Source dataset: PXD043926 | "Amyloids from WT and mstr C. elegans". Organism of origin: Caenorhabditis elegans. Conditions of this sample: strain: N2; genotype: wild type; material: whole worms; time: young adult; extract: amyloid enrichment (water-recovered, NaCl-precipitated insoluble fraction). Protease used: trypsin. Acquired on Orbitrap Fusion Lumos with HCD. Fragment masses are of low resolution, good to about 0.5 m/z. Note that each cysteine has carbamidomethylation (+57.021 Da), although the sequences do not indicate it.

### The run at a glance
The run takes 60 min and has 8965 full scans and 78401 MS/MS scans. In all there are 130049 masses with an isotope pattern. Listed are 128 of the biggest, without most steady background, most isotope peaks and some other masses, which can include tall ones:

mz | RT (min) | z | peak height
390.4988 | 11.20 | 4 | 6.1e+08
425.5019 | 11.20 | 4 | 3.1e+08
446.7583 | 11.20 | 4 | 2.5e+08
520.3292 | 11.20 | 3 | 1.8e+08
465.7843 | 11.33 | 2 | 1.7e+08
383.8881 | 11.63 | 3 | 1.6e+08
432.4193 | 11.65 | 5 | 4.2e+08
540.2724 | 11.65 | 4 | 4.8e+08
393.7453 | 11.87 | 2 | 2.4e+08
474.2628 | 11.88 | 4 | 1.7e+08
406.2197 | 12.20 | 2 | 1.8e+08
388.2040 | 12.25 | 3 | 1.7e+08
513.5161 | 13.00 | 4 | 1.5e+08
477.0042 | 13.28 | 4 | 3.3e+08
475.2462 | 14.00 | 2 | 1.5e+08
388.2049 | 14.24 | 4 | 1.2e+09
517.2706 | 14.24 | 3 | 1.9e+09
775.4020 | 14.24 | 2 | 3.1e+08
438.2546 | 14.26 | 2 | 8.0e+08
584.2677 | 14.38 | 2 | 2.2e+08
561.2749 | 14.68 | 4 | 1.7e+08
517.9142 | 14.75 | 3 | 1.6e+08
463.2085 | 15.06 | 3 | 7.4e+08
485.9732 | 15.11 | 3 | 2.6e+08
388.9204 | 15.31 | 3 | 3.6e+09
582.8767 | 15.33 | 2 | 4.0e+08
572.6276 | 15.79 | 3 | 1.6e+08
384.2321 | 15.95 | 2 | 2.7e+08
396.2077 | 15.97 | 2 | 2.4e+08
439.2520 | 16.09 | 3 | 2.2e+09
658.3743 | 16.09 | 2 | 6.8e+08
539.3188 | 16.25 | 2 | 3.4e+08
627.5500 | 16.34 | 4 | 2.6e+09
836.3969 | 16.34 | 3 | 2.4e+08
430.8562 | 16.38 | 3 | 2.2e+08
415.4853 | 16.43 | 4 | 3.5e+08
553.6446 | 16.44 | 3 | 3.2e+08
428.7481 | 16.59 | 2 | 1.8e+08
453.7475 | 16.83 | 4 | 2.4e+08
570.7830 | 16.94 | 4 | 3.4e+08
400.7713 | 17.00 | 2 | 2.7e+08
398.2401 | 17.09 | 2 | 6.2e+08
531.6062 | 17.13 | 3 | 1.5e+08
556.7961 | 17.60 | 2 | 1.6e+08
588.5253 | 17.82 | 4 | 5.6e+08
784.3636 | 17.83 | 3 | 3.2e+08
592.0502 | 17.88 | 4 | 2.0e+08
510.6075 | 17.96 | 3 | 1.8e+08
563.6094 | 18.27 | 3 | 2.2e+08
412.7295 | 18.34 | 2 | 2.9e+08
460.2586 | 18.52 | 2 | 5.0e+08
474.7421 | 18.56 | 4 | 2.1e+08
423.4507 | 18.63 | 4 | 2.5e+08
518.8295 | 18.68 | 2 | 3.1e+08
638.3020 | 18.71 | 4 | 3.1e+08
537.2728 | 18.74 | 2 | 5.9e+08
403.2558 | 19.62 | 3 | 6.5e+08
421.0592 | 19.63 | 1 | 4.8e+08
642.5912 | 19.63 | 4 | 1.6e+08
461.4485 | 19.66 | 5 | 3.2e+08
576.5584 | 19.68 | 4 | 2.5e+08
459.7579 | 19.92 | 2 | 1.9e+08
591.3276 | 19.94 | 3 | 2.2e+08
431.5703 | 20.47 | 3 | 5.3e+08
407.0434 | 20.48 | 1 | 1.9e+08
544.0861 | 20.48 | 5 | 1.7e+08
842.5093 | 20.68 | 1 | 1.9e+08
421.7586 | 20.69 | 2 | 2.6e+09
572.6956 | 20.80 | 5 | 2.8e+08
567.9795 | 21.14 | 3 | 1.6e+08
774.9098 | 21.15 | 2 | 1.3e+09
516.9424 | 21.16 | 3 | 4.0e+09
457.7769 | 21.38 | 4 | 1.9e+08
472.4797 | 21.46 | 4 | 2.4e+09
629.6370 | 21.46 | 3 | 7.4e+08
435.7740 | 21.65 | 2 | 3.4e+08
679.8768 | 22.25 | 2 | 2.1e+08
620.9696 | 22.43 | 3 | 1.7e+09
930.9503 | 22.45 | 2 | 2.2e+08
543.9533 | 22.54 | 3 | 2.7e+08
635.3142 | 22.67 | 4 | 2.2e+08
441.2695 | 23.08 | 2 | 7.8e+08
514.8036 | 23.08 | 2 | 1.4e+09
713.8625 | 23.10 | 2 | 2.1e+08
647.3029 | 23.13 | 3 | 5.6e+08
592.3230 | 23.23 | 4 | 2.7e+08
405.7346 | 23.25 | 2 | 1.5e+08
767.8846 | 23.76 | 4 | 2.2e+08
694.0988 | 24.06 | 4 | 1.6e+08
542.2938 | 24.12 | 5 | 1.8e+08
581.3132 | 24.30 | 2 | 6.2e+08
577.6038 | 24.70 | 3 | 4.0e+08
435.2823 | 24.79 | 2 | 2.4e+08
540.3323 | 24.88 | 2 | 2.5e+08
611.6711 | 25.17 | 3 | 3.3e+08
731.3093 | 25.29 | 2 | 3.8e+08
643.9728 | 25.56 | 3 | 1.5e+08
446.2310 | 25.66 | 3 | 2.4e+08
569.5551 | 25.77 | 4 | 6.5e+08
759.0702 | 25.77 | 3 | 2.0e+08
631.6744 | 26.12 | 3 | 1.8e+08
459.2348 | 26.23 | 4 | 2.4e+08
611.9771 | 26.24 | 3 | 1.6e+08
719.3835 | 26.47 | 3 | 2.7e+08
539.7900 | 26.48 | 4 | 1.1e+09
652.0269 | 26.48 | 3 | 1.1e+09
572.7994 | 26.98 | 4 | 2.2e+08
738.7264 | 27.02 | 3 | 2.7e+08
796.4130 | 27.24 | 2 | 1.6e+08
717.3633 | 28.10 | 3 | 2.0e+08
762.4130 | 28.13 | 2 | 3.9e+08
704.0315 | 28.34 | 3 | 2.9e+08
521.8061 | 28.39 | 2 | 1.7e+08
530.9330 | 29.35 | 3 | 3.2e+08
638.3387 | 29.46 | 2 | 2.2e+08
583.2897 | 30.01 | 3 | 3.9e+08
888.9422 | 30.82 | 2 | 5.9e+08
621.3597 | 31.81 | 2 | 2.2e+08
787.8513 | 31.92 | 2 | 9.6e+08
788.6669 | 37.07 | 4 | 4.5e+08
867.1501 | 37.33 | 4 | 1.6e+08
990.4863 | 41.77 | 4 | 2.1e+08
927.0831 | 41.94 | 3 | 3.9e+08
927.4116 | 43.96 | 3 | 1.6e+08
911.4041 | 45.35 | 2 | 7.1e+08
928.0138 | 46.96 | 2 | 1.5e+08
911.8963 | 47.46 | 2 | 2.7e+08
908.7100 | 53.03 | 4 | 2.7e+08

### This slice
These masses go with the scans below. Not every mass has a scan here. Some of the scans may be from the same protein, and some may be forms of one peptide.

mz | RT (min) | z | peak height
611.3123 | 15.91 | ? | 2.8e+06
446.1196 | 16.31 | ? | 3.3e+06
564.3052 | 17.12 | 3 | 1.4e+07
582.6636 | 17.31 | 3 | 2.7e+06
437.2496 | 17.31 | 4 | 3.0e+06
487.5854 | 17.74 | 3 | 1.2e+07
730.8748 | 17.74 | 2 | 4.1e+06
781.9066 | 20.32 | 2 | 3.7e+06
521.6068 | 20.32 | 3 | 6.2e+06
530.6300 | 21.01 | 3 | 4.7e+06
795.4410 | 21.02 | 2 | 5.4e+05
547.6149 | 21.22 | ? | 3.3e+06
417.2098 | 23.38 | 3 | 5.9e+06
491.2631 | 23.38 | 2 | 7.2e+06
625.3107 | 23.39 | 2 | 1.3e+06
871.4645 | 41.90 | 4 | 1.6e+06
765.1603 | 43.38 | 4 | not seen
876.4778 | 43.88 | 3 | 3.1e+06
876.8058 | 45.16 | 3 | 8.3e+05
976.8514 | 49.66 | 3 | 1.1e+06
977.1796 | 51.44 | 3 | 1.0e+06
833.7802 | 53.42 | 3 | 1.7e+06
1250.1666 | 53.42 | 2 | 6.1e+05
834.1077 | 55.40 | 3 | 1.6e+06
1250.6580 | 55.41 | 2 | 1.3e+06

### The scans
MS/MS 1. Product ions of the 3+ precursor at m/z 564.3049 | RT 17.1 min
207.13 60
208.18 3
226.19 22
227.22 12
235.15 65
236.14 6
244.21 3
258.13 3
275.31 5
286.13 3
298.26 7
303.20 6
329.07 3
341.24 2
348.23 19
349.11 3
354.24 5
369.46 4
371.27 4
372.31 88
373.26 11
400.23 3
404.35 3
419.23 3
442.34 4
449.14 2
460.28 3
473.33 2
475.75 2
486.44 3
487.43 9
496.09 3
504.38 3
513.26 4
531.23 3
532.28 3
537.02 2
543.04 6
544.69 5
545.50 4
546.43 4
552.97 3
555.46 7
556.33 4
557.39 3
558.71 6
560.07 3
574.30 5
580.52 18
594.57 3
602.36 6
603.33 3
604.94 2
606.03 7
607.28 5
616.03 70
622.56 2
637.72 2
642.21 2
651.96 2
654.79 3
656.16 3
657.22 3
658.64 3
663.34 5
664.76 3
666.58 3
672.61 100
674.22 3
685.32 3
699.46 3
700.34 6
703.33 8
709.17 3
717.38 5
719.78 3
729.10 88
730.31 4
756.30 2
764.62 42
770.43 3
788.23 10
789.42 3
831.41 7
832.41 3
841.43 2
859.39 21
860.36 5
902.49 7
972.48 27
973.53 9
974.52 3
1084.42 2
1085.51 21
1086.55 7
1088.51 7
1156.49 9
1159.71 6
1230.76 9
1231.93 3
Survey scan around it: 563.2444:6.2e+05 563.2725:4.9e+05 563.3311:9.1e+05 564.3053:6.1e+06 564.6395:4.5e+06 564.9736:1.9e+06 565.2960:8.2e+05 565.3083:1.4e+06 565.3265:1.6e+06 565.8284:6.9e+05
Proposed peptide: YAILAADAAKESDPKK
Estimated confidence: 99%
Annotation:
207.13,a_2
235.15,b_2
275.31,y_2
348.23,b_3
354.24,y_3-18
372.31,y_3
373.26,y_3 iso1
487.43,y_9^2 or y_4
532.28,b_5
574.30,y_5
580.52,y_11^2
616.03,y_12^2
672.61,y_13^2
703.33,y_6
729.10,y_14^2
764.62,y_15^2
831.41,y_7
832.41,y_7 iso1
902.49,y_8
1088.51,y_10
1159.71,y_11
1230.76,y_12
1231.93,y_12 iso1

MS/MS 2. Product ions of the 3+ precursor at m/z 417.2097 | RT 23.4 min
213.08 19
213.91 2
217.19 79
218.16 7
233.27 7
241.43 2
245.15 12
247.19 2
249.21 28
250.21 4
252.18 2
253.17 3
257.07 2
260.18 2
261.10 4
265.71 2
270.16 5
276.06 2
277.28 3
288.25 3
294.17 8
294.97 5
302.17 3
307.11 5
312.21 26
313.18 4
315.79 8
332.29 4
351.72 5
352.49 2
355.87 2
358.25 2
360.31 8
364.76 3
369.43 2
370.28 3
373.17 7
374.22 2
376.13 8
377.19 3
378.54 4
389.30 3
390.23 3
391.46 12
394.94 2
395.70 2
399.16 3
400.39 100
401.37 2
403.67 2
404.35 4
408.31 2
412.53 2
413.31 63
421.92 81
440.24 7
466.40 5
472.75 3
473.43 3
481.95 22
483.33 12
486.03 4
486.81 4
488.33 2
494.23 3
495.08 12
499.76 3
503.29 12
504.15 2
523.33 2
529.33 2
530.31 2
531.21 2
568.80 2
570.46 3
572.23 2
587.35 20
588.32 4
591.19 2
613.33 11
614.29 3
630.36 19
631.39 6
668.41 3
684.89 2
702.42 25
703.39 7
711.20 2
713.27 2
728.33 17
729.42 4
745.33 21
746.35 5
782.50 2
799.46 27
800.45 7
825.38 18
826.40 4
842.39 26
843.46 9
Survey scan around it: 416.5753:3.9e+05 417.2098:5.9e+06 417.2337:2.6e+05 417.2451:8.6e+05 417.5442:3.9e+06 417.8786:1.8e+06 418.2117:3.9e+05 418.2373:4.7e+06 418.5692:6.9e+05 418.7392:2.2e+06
Proposed peptide: MLYPDFK(+43.01)HR
Estimated confidence: 90%
Annotation:
217.19,a_2
245.15,b_2
249.21,y_5^3
312.21,y_2
315.79,y_4^2
390.23,b_3-18
421.92,y_6^2
483.33,y_3
503.29,y_7^2
613.33,y_4-17
614.29,y_4-17 iso1
630.36,y_4
631.39,y_4 iso1
728.33,y_5-17
729.42,y_5-17 iso1
745.33,y_5
746.35,y_5 iso1
825.38,y_6-17
826.40,y_6-17 iso1
842.39,y_6
843.46,y_6 iso1

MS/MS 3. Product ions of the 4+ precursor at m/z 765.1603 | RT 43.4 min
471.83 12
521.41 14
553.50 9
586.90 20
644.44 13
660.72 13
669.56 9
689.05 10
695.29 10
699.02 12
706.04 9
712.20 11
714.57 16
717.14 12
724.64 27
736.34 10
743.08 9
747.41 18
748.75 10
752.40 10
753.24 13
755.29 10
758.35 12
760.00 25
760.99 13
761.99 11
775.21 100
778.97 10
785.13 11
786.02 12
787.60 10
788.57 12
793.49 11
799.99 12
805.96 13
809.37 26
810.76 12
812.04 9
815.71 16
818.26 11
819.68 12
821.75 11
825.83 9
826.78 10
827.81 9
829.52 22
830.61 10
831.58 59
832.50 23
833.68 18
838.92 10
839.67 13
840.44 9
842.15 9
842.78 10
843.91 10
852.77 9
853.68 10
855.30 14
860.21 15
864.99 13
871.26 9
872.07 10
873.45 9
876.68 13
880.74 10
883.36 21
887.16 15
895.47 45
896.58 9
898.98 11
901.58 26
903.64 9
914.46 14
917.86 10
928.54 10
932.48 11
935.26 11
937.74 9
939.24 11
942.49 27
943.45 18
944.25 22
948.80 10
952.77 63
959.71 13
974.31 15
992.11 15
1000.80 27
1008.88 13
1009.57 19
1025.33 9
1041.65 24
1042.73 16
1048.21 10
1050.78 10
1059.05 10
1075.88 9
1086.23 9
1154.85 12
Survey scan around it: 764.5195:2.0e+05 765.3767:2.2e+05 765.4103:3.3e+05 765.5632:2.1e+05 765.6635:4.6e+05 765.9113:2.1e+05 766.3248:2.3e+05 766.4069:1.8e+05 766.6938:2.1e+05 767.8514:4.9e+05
Proposed peptide: KASGVIDSALVLNQLTCN(+0.98)GVLEGIRICR
Estimated confidence: 98%
Annotation:
699.02,b_14^2
758.35,b_8
775.21,y_13^2
805.96,b_16^2
829.52,b_9
830.61,b_9 iso1
831.58,y_14^2
895.47,y_15^2
903.64,y_7
942.49,b_10
943.45,b_10 iso1
952.77,y_16^2
1041.65,b_11
1042.73,b_11 iso1

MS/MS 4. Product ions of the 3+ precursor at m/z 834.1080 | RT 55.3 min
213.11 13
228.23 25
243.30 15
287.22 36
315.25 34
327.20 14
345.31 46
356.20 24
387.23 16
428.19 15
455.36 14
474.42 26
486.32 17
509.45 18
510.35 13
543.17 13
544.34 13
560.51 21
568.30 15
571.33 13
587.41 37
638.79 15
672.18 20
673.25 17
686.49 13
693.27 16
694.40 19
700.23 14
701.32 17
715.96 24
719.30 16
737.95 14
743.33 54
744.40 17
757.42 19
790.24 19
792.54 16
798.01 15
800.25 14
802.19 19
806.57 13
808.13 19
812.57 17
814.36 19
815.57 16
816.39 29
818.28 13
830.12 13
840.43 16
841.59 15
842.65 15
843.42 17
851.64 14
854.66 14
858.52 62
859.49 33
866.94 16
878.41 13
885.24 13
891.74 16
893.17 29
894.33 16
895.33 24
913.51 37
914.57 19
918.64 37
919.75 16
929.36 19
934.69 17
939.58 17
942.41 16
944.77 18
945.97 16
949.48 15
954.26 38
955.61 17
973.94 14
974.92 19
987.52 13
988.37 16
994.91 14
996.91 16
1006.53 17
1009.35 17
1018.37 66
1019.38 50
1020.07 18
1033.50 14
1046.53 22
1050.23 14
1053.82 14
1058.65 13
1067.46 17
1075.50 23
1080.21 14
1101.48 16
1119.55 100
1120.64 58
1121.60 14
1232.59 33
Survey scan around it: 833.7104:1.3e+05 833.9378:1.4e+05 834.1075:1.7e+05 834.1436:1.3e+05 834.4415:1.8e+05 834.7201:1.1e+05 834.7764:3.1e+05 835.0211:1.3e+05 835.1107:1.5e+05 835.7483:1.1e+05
Proposed peptide: ASGVIDSALVLNQLTCN(+0.98)GVLEGIR
Estimated confidence: 98%
Annotation:
315.25,b_4
327.20,y_3-18
345.31,y_3
428.19,b_5
474.42,y_4
543.17,b_6
587.41,y_5
686.49,y_6
701.32,b_8
737.95,y_13^2
743.33,y_7
744.40,y_7 iso1
814.36,b_9
858.52,y_8
859.49,y_8 iso1
913.51,b_10
914.57,b_10 iso1
1018.37,y_9
1019.38,y_9 iso1
1119.55,y_10
1120.64,y_10 iso1
1232.59,y_11

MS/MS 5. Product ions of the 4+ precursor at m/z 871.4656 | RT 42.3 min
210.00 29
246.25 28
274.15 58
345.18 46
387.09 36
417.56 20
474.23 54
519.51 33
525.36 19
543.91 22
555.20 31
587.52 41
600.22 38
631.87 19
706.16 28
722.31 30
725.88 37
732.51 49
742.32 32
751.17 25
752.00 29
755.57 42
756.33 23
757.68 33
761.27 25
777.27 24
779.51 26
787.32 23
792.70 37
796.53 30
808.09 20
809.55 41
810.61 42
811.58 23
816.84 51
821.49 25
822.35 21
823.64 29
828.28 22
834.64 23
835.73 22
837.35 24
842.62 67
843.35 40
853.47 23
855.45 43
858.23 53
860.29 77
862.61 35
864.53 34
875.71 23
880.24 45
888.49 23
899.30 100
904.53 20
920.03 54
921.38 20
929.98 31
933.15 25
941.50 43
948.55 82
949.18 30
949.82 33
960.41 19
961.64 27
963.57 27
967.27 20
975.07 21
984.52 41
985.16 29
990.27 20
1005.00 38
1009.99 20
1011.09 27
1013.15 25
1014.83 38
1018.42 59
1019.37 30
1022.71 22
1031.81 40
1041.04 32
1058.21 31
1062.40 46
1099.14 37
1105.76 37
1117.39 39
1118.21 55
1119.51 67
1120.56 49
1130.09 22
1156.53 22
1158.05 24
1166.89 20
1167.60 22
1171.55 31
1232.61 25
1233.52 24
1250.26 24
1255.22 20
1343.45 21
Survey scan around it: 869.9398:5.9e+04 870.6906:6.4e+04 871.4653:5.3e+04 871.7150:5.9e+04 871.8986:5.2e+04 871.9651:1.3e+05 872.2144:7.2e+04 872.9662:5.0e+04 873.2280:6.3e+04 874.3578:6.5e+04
Relative to scan 4, this peptide measures about 982.53 Da heavier. The peaks in common include scan 4's y_3, y_4, y_9, y_10 and y_11.
Proposed peptide: CIIPNEKKASGVIDSALVLNQLTCN(+0.98)GVLEGIR
Estimated confidence: 95%
Annotation:
274.15,b_2
345.18,y_3
387.09,b_3
474.23,y_4
837.35,b_7-18
842.62,b_16^2
855.45,b_7
899.30,b_17^2
948.55,b_18^2
1005.00,b_19^2
1018.42,y_9
1019.37,y_9 iso1
1062.40,b_20^2
1119.51,y_10
1120.56,y_10 iso1
1171.55,y_22^2
1232.61,y_11
1233.52,y_11 iso1

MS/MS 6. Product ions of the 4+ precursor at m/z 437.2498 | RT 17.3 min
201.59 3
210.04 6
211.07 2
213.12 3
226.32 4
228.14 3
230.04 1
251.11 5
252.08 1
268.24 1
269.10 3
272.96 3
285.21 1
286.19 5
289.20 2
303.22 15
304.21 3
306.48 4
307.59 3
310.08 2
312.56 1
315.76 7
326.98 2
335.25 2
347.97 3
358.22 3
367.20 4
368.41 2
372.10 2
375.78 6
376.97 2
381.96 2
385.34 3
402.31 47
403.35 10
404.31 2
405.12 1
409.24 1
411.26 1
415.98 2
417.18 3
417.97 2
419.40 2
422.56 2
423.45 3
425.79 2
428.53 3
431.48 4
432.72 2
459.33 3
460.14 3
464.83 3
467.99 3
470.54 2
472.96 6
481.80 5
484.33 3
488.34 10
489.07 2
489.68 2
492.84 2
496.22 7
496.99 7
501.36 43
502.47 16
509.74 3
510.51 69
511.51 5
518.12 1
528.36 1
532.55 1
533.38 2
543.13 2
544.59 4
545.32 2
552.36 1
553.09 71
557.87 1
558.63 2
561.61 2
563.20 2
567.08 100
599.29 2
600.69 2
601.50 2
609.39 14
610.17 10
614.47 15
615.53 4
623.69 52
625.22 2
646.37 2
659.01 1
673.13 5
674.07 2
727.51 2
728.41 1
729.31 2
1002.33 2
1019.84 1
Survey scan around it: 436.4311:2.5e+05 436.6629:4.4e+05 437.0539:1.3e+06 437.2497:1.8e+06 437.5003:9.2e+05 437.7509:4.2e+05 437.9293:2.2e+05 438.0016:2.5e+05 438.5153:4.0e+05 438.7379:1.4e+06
Proposed peptide: RRYEQQTGLLVVQR
Estimated confidence: 99%
Annotation:
303.22,y_2
402.31,y_3
403.35,y_3 iso1
459.33,b_3-17
481.80,b_7^2
501.36,y_4
502.47,y_4 iso1
510.51,b_8^2
567.08,b_9^2
614.47,y_5
615.53,y_5 iso1
623.69,b_10^2

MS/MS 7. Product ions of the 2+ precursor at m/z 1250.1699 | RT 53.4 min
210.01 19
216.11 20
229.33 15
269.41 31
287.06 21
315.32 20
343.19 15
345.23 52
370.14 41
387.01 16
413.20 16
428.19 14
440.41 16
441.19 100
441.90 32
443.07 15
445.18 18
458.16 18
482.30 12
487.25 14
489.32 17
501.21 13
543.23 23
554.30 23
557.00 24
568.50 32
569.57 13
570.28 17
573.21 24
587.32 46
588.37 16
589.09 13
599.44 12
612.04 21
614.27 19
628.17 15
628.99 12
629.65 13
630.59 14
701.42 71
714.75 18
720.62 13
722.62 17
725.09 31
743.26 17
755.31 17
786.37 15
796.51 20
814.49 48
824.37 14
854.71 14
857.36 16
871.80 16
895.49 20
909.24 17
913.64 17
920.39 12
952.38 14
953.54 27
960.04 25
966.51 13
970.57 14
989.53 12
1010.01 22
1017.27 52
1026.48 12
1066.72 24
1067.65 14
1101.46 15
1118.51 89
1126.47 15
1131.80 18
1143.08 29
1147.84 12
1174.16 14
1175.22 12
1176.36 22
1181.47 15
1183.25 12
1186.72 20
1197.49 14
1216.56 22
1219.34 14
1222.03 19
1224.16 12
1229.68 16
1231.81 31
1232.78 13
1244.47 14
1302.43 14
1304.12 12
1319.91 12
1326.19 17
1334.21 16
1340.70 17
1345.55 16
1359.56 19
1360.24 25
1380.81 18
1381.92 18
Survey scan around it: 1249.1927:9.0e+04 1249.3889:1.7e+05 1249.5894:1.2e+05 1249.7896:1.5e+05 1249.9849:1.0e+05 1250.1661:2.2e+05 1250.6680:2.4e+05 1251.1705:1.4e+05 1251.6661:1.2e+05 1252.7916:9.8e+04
Compared with scan 4, the neutral mass is about 0.98 Da lighter. Shared peaks include scan 4's b_5, b_6, b_8, b_9, b_10, y_3, y_5 and y_7.
Proposed peptide: ASGVIDSALVLNQLTCNGVLEGIR
Estimated confidence: 99%
Annotation:
216.11,b_3
287.06,a_4
315.32,b_4
345.23,y_3
428.19,b_5
543.23,b_6
570.28,y_5-17
587.32,y_5
588.37,y_5 iso1
701.42,b_8
743.26,y_7
786.37,a_9
796.51,b_9-18
814.49,b_9
857.36,y_8
895.49,b_10-18
913.64,b_10
1017.27,y_9
1026.48,b_11
1118.51,y_10
1231.81,y_11
1232.78,y_11 iso1
1359.56,y_12
1381.92,b_14

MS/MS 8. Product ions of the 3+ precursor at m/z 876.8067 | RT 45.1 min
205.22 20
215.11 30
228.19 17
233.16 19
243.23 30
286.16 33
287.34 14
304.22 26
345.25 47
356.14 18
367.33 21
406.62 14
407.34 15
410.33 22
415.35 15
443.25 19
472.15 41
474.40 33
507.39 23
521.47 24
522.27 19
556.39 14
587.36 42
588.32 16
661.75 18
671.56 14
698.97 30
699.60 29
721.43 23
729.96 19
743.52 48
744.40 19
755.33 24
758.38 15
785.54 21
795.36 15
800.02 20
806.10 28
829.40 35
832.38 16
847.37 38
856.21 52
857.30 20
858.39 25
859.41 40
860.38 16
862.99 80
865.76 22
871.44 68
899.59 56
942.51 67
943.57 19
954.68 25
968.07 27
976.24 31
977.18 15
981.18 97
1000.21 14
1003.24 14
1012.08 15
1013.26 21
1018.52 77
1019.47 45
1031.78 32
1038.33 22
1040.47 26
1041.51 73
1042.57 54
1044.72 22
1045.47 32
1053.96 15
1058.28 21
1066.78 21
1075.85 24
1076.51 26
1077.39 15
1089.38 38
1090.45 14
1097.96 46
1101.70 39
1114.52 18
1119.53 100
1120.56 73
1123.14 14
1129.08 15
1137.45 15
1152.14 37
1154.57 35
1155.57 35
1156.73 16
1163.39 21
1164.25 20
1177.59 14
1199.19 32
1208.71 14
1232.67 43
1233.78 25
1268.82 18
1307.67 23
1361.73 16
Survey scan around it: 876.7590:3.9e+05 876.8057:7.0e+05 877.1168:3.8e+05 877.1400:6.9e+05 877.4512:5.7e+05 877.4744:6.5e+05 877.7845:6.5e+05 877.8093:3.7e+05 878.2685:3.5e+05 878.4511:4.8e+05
Relative to scan 4, the neutral mass is about 128.10 Da heavier. Recurring here: scan 4's y_3, y_4, y_5, y_7, y_8, y_9, y_10 and y_11. Shifted by that mass: that scan's b_4 to 443.25 (b_5 here), b_5 to 556.39 (b_6 here), b_8 to 829.40 (b_9 here), b_9 to 942.51 (b_10 here), b_10 to 1041.51 (b_11 here).
Proposed peptide: KASGVIDSALVLNQLTCN(+0.98)GVLEGIR
Estimated confidence: 98%
Annotation:
345.25,y_3
415.35,b_9^2 or a_5
443.25,b_5
474.40,y_4
521.47,b_11^2
556.39,b_6
587.36,y_5
588.32,y_5 iso1
698.97,b_14^2
743.52,y_7
744.40,y_7 iso1
758.38,b_8
806.10,b_16^2
829.40,b_9
858.39,y_8
942.51,b_10
1018.52,y_9
1019.47,y_9 iso1
1041.51,b_11
1042.57,b_11 iso1
1119.53,y_10
1120.56,y_10 iso1
1232.67,y_11
1233.78,y_11 iso1
1268.82,b_13

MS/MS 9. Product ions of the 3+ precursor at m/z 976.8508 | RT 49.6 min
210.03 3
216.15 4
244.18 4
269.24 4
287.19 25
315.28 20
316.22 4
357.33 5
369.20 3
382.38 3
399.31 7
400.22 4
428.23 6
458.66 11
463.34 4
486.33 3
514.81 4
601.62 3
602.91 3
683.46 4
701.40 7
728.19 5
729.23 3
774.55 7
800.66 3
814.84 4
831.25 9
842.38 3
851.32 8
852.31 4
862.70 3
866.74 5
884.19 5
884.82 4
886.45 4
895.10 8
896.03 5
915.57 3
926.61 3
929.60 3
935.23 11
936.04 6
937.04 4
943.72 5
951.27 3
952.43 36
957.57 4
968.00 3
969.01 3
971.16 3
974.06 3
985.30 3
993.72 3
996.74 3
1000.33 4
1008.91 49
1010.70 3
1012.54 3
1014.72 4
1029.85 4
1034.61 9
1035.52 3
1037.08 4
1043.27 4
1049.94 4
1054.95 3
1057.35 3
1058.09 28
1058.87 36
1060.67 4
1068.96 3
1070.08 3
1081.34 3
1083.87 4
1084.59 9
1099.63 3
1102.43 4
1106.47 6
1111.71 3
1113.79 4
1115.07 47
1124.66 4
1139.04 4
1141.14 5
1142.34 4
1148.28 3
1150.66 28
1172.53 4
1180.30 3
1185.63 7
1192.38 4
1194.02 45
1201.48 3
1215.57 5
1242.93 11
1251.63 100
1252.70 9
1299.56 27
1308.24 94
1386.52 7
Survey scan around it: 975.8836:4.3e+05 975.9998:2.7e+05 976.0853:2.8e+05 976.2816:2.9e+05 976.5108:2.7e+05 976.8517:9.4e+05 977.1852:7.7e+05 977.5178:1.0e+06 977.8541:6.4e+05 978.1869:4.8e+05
Relative to scan 7, the neutral mass is about 429.21 Da heavier. The peaks in common include that scan's b_3, b_4, b_5 and b_8. Moved by the same mass: that scan's y_7 to 1172.53 (y_10 here).
Proposed peptide: ASGVIDSALVLNQLTCNGVLEGIRICR
Estimated confidence: 90%
Annotation:
216.15,b_3
287.19,a_4
315.28,b_4
428.23,b_5
701.40,b_8
831.25,y_14^2
895.10,y_15^2
952.43,y_16^2
1008.91,y_17^2
1058.09,y_18^2
1115.07,y_19^2
1172.53,y_10
1194.02,y_21^2
1251.63,y_22^2

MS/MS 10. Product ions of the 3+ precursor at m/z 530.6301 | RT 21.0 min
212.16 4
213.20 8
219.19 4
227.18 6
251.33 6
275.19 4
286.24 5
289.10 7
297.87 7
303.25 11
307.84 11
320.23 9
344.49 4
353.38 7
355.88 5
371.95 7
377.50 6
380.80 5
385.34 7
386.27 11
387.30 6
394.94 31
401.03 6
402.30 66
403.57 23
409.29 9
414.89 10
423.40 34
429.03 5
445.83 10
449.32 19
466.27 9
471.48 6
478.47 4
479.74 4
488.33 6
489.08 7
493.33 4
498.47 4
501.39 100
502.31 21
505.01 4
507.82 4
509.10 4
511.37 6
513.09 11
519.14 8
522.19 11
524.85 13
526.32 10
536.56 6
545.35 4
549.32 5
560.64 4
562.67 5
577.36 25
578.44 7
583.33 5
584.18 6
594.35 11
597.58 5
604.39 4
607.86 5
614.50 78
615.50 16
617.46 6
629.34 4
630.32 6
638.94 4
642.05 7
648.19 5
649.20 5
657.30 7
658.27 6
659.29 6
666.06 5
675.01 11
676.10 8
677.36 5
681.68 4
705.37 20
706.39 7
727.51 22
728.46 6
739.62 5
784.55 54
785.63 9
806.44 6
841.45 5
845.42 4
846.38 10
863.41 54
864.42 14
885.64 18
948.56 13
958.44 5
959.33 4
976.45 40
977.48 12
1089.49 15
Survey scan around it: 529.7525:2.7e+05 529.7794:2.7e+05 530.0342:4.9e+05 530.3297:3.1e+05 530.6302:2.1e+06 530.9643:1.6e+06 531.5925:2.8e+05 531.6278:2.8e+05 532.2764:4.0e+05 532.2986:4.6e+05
Compared with scan 6, this peptide measures about 156.10 Da lighter. Shared peaks include that scan's y_2, y_3, y_4 and y_5. Moved by the same mass, divided by the ion's charge: scan 6's b_10^2 to 545.35 (b_9^2 here).
Proposed peptide: RYEQQTGLLVVQR
Estimated confidence: 99%
Annotation:
286.24,y_2-17
303.25,y_2
307.84,y_5^2
320.23,b_2
394.94,b_6-18^2
402.30,y_3
423.40,b_7-18^2
449.32,b_3
501.39,y_4
502.31,y_4 iso1
524.85,p-18^3
545.35,b_9^2
577.36,b_4
578.44,b_4 iso1
614.50,y_5
615.50,y_5 iso1
705.37,b_5
706.39,b_5 iso1
727.51,y_6
728.46,y_6 iso1
784.55,y_7
785.63,y_7 iso1
806.44,b_6
845.42,b_7-18
846.38,b_7-17
863.41,b_7
864.42,b_7 iso1
885.64,y_8
976.45,b_8
977.48,b_8 iso1
1089.49,b_9

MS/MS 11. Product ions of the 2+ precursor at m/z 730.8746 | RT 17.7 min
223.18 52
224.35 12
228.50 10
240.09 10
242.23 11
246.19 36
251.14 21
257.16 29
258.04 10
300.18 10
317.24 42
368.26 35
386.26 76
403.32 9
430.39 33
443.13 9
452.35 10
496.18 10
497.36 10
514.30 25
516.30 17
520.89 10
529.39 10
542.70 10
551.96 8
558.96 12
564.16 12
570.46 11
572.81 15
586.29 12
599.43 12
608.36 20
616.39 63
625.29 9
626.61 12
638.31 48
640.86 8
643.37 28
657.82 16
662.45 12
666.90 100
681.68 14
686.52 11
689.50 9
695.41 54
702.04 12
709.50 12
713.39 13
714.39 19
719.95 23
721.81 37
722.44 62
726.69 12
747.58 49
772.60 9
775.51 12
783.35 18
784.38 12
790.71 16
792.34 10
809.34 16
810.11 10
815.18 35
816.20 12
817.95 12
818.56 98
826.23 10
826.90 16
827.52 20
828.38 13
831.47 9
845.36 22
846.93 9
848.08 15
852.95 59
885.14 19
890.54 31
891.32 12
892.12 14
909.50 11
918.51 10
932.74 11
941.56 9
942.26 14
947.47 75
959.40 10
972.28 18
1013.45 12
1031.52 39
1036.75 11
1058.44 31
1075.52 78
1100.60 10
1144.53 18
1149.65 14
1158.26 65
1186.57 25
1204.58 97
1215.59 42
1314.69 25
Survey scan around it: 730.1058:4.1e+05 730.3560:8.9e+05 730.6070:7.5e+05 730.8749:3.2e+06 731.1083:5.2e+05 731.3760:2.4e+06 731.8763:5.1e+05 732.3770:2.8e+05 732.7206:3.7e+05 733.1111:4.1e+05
Proposed peptide: AGKEQEAMGELAVK
Estimated confidence: 99%
Annotation:
240.09,b_3-17
246.19,y_2
257.16,b_3
300.18,y_3-17
317.24,y_3
368.26,b_4-18
386.26,b_4
430.39,y_4
496.18,b_5-18
514.30,b_5
616.39,y_6
625.29,b_6-18
643.37,b_6
666.90,y_12^2
695.41,y_13^2
714.39,b_7
721.81,p-18^2
747.58,y_7
818.56,y_8
845.36,b_8
947.47,y_9
1013.45,b_10-18
1031.52,b_10
1075.52,y_10
1144.53,b_11
1186.57,y_11-18
1204.58,y_11
1215.59,b_12
1314.69,b_13

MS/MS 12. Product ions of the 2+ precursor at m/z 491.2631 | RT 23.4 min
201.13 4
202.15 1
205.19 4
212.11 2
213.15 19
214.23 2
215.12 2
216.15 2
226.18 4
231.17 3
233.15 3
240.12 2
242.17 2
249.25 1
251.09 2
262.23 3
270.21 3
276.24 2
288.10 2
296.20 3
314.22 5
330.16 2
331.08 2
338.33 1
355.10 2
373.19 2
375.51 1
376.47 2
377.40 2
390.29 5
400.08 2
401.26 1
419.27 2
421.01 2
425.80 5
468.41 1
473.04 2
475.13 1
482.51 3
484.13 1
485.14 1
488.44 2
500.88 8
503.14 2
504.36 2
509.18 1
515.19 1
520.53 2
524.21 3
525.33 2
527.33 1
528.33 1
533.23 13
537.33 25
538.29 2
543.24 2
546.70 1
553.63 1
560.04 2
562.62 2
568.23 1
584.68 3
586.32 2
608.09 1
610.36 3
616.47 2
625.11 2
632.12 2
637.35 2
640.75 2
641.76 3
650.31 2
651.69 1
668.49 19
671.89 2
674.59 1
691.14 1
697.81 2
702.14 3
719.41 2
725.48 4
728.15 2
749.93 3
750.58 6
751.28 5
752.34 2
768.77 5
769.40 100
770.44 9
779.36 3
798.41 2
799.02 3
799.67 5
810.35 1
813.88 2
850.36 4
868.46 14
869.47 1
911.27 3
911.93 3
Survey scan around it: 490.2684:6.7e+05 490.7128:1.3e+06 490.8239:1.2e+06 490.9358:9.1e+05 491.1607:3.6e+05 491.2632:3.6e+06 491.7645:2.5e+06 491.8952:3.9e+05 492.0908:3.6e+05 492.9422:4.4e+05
Proposed peptide: IVTMFQSR
Estimated confidence: 99%
Annotation:
213.15,b_2
262.23,y_2
296.20,b_3-18
314.22,b_3
390.29,y_3
537.33,y_4
538.29,y_4 iso1
668.49,y_5
769.40,y_6
770.44,y_6 iso1
850.36,y_7-18
868.46,y_7
869.47,y_7 iso1

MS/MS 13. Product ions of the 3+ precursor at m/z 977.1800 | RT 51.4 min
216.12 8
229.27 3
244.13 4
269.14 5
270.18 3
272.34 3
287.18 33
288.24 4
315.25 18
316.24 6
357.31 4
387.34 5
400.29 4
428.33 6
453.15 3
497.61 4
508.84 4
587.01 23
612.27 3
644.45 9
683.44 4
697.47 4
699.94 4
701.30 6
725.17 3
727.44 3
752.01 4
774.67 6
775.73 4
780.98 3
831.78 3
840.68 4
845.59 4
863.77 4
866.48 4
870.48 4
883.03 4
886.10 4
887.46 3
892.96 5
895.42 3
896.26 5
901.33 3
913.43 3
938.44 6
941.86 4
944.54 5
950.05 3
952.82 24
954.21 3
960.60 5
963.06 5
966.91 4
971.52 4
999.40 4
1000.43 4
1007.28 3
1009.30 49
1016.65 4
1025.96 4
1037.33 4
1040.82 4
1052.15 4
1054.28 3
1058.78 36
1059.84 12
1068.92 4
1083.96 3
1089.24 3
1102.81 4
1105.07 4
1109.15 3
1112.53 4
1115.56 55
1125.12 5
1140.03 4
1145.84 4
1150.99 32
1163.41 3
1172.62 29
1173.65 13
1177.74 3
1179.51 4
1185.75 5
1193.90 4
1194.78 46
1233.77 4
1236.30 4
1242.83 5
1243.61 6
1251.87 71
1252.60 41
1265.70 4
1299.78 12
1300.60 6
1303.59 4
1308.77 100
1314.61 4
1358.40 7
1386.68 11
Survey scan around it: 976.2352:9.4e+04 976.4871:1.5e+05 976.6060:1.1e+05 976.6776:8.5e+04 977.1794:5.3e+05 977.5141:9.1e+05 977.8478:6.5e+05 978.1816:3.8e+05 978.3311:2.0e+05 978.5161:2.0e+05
Against scan 9, this peptide measures about 0.99 Da heavier. Recurring here: scan 9's b_3, b_4, b_5, b_8, y_10, y_16^2, y_17^2 and y_22^2.
Proposed peptide: ASGVIDSALVLNQLTCN(+0.98)GVLEGIRICR
Estimated confidence: 90%
Annotation:
216.12,b_3
287.18,a_4
315.25,b_4
428.33,b_5
587.01,y_10^2
644.45,y_11^2
701.30,b_8
913.43,b_10
952.82,y_16^2
1009.30,y_17^2
1016.65,y_8
1058.78,y_18^2
1115.56,y_9
1150.99,y_20^2
1172.62,y_10
1173.65,y_10 iso1
1251.87,y_22^2
1386.68,y_25^2

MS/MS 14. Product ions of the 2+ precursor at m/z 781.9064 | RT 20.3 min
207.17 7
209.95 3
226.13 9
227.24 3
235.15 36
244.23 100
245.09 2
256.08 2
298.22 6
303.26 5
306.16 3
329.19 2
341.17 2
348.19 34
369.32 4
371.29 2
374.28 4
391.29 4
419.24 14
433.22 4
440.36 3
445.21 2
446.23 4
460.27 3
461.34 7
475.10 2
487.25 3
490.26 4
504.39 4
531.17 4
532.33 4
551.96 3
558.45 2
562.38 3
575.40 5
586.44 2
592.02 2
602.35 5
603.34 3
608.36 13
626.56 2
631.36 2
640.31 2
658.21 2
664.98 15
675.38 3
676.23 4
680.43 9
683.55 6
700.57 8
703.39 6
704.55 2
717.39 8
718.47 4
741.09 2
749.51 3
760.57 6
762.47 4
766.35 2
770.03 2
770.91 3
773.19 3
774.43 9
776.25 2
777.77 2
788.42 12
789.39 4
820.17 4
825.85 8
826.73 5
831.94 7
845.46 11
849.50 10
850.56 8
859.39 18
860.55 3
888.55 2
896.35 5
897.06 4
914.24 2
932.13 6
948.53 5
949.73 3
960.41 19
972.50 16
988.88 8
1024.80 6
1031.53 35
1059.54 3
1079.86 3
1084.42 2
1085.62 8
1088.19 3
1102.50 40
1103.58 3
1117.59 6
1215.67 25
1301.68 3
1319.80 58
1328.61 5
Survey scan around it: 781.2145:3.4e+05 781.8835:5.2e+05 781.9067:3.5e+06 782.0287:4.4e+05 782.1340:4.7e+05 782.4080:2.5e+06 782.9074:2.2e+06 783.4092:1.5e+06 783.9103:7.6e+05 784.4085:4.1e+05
Against scan 1, this peptide measures about 128.09 Da lighter. The peaks in common include scan 1's b_2, b_3 and b_5. Shifted by that mass: that scan's y_3 to 244.23 (y_2 here), y_5 to 446.23 (y_4 here), y_7 to 703.39 (y_6 here), y_8 to 774.43 (y_7 here), y_10 to 960.41 (y_9 here).
Proposed peptide: YAILAADAAKESDPK
Estimated confidence: 99%
Annotation:
207.17,a_2
226.13,y_2-18
235.15,b_2
244.23,y_2
341.17,y_3-18
348.19,b_3
433.22,a_4
446.23,y_4
461.34,b_4
504.39,a_5
532.33,b_5
608.36,y_12^2
664.98,y_13^2
703.39,y_6
704.55,y_6 iso1
774.43,y_7
845.46,y_8
960.41,y_9
1031.53,y_10
1085.62,y_11-17
1102.50,y_11
1103.58,y_11 iso1
1117.59,b_11
1215.67,y_12
1301.68,b_13-18
1319.80,b_13

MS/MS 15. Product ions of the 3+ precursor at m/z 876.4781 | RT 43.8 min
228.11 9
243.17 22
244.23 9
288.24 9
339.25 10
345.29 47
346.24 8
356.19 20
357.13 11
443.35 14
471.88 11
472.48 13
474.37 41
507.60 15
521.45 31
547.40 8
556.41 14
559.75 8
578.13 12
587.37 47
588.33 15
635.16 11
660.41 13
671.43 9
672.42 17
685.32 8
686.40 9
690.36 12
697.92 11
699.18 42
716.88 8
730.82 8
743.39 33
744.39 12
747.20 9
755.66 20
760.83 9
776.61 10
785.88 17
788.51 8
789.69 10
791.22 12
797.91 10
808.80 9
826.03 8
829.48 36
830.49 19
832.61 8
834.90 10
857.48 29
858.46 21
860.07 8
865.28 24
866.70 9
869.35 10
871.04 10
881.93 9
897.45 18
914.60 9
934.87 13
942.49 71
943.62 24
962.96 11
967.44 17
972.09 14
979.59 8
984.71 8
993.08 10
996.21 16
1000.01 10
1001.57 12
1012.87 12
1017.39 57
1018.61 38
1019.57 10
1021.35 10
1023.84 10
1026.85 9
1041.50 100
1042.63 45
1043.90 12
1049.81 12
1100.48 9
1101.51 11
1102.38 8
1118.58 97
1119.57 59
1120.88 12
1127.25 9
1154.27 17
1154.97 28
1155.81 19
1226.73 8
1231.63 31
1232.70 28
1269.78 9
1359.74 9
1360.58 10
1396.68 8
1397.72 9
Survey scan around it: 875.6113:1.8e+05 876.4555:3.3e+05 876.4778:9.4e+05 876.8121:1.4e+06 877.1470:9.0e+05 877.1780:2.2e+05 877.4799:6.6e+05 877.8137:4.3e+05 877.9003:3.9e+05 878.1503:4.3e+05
Compared with scan 8, this peptide measures about 0.99 Da lighter. Shared peaks include that scan's b_10, b_11, b_11^2, b_14^2, y_3, y_4, y_5 and y_7.
Proposed peptide: KASGVIDSALVLNQLTCNGVLEGIR
Estimated confidence: 99%
Annotation:
288.24,y_2
345.29,y_3
443.35,b_5
471.88,b_10^2
474.37,y_4
521.45,b_11^2
556.41,b_6
559.75,y_10^2
578.13,b_12^2
587.37,y_5
588.33,y_5 iso1
635.16,b_13^2
671.43,b_7 or y_12-18^2
686.40,y_6
699.18,b_14^2
743.39,y_7
744.39,y_7 iso1
755.66,b_15^2
829.48,b_9
830.49,b_9 iso1
857.48,y_8
858.46,y_8 iso1
942.49,b_10
943.62,b_10 iso1
1017.39,y_9
1041.50,b_11
1042.63,b_11 iso1
1101.51,y_10-17
1102.38,y_10-17 iso1
1118.58,y_10
1119.57,y_10 iso1
1231.63,y_11
1232.70,y_11 iso1
1359.74,y_12
1360.58,y_12 iso1
1396.68,b_14

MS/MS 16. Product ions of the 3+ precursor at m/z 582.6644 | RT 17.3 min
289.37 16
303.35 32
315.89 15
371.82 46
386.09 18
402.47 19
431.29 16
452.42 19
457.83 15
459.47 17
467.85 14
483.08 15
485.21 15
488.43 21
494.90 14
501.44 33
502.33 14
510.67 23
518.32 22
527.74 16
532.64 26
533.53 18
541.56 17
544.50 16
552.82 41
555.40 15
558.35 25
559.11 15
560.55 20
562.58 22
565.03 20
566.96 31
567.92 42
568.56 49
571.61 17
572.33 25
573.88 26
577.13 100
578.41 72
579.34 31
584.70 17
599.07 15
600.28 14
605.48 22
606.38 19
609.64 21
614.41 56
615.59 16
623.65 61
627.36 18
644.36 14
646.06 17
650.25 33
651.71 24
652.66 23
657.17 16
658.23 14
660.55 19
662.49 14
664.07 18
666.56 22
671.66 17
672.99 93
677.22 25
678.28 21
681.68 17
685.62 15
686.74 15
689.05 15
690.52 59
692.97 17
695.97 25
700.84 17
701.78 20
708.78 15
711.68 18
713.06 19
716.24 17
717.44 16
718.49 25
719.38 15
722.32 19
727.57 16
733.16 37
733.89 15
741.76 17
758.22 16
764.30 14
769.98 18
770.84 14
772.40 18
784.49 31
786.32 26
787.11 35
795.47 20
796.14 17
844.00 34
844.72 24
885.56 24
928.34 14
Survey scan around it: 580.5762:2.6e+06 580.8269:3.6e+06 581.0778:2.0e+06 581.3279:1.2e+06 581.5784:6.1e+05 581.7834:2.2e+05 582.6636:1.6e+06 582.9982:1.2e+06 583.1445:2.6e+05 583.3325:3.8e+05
The same neutral mass as scan 6, at another charge and at about the same time. The peaks in common include scan 6's b_9^2, b_10^2, y_4 and y_5.
Proposed peptide: RRYEQQTGLLVVQR
Estimated confidence: 99%
Annotation:
303.35,y_2 or b_4^2
501.44,y_4
502.33,y_4 iso1
566.96,b_9^2
571.61,y_10^2
614.41,y_5
615.59,y_5 iso1
623.65,b_10^2
672.99,b_11^2
727.57,y_6
784.49,y_7
795.47,y_13^2
885.56,y_8

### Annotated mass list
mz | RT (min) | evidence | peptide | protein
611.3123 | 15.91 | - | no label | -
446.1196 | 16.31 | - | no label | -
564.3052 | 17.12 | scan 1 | YAILAADAAKESDPKK | myo-3
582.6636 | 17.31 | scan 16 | RRYEQQTGLLVVQR | myo-3
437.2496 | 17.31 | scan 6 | RRYEQQTGLLVVQR | myo-3
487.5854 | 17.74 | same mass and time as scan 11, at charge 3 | AGKEQEAMGELAVK | myo-3
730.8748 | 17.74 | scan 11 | AGKEQEAMGELAVK | myo-3
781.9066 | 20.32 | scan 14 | YAILAADAAKESDPK | myo-3
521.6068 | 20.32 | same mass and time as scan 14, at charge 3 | YAILAADAAKESDPK | myo-3
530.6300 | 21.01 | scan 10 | RYEQQTGLLVVQR | myo-3
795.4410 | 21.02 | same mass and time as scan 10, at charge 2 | RYEQQTGLLVVQR | myo-3
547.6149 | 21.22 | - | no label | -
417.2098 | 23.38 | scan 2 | MLYPDFK(+43.01)HR | myo-3
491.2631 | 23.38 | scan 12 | IVTMFQSR | myo-3
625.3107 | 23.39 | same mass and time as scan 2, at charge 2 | MLYPDFK(+43.01)HR | myo-3
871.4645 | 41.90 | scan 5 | CIIPNEKKASGVIDSALVLNQLTCN(+0.98)GVLEGIR | myo-3
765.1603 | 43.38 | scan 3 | KASGVIDSALVLNQLTCN(+0.98)GVLEGIRICR | myo-3
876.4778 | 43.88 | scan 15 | KASGVIDSALVLNQLTCNGVLEGIR | myo-3
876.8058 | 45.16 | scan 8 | KASGVIDSALVLNQLTCN(+0.98)GVLEGIR | myo-3
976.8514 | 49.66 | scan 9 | ASGVIDSALVLNQLTCNGVLEGIRICR | myo-3
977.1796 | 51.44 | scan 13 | ASGVIDSALVLNQLTCN(+0.98)GVLEGIRICR | myo-3
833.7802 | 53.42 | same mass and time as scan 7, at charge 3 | ASGVIDSALVLNQLTCNGVLEGIR | myo-3
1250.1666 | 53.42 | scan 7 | ASGVIDSALVLNQLTCNGVLEGIR | myo-3
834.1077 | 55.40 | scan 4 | ASGVIDSALVLNQLTCN(+0.98)GVLEGIR | myo-3
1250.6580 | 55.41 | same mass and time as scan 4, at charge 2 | ASGVIDSALVLNQLTCN(+0.98)GVLEGIR | myo-3

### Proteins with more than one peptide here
- Scans 1, 2, 3, 4, 5, 6, 7, 8, 9, 10, 11, 12, 13, 14, 15 and 16: 12 peptides of Myosin-3 (myo-3, P12844). These scans cover residues 684-718, 725-749, 797-804, 816-829 and 855-868 of its 1969 residues.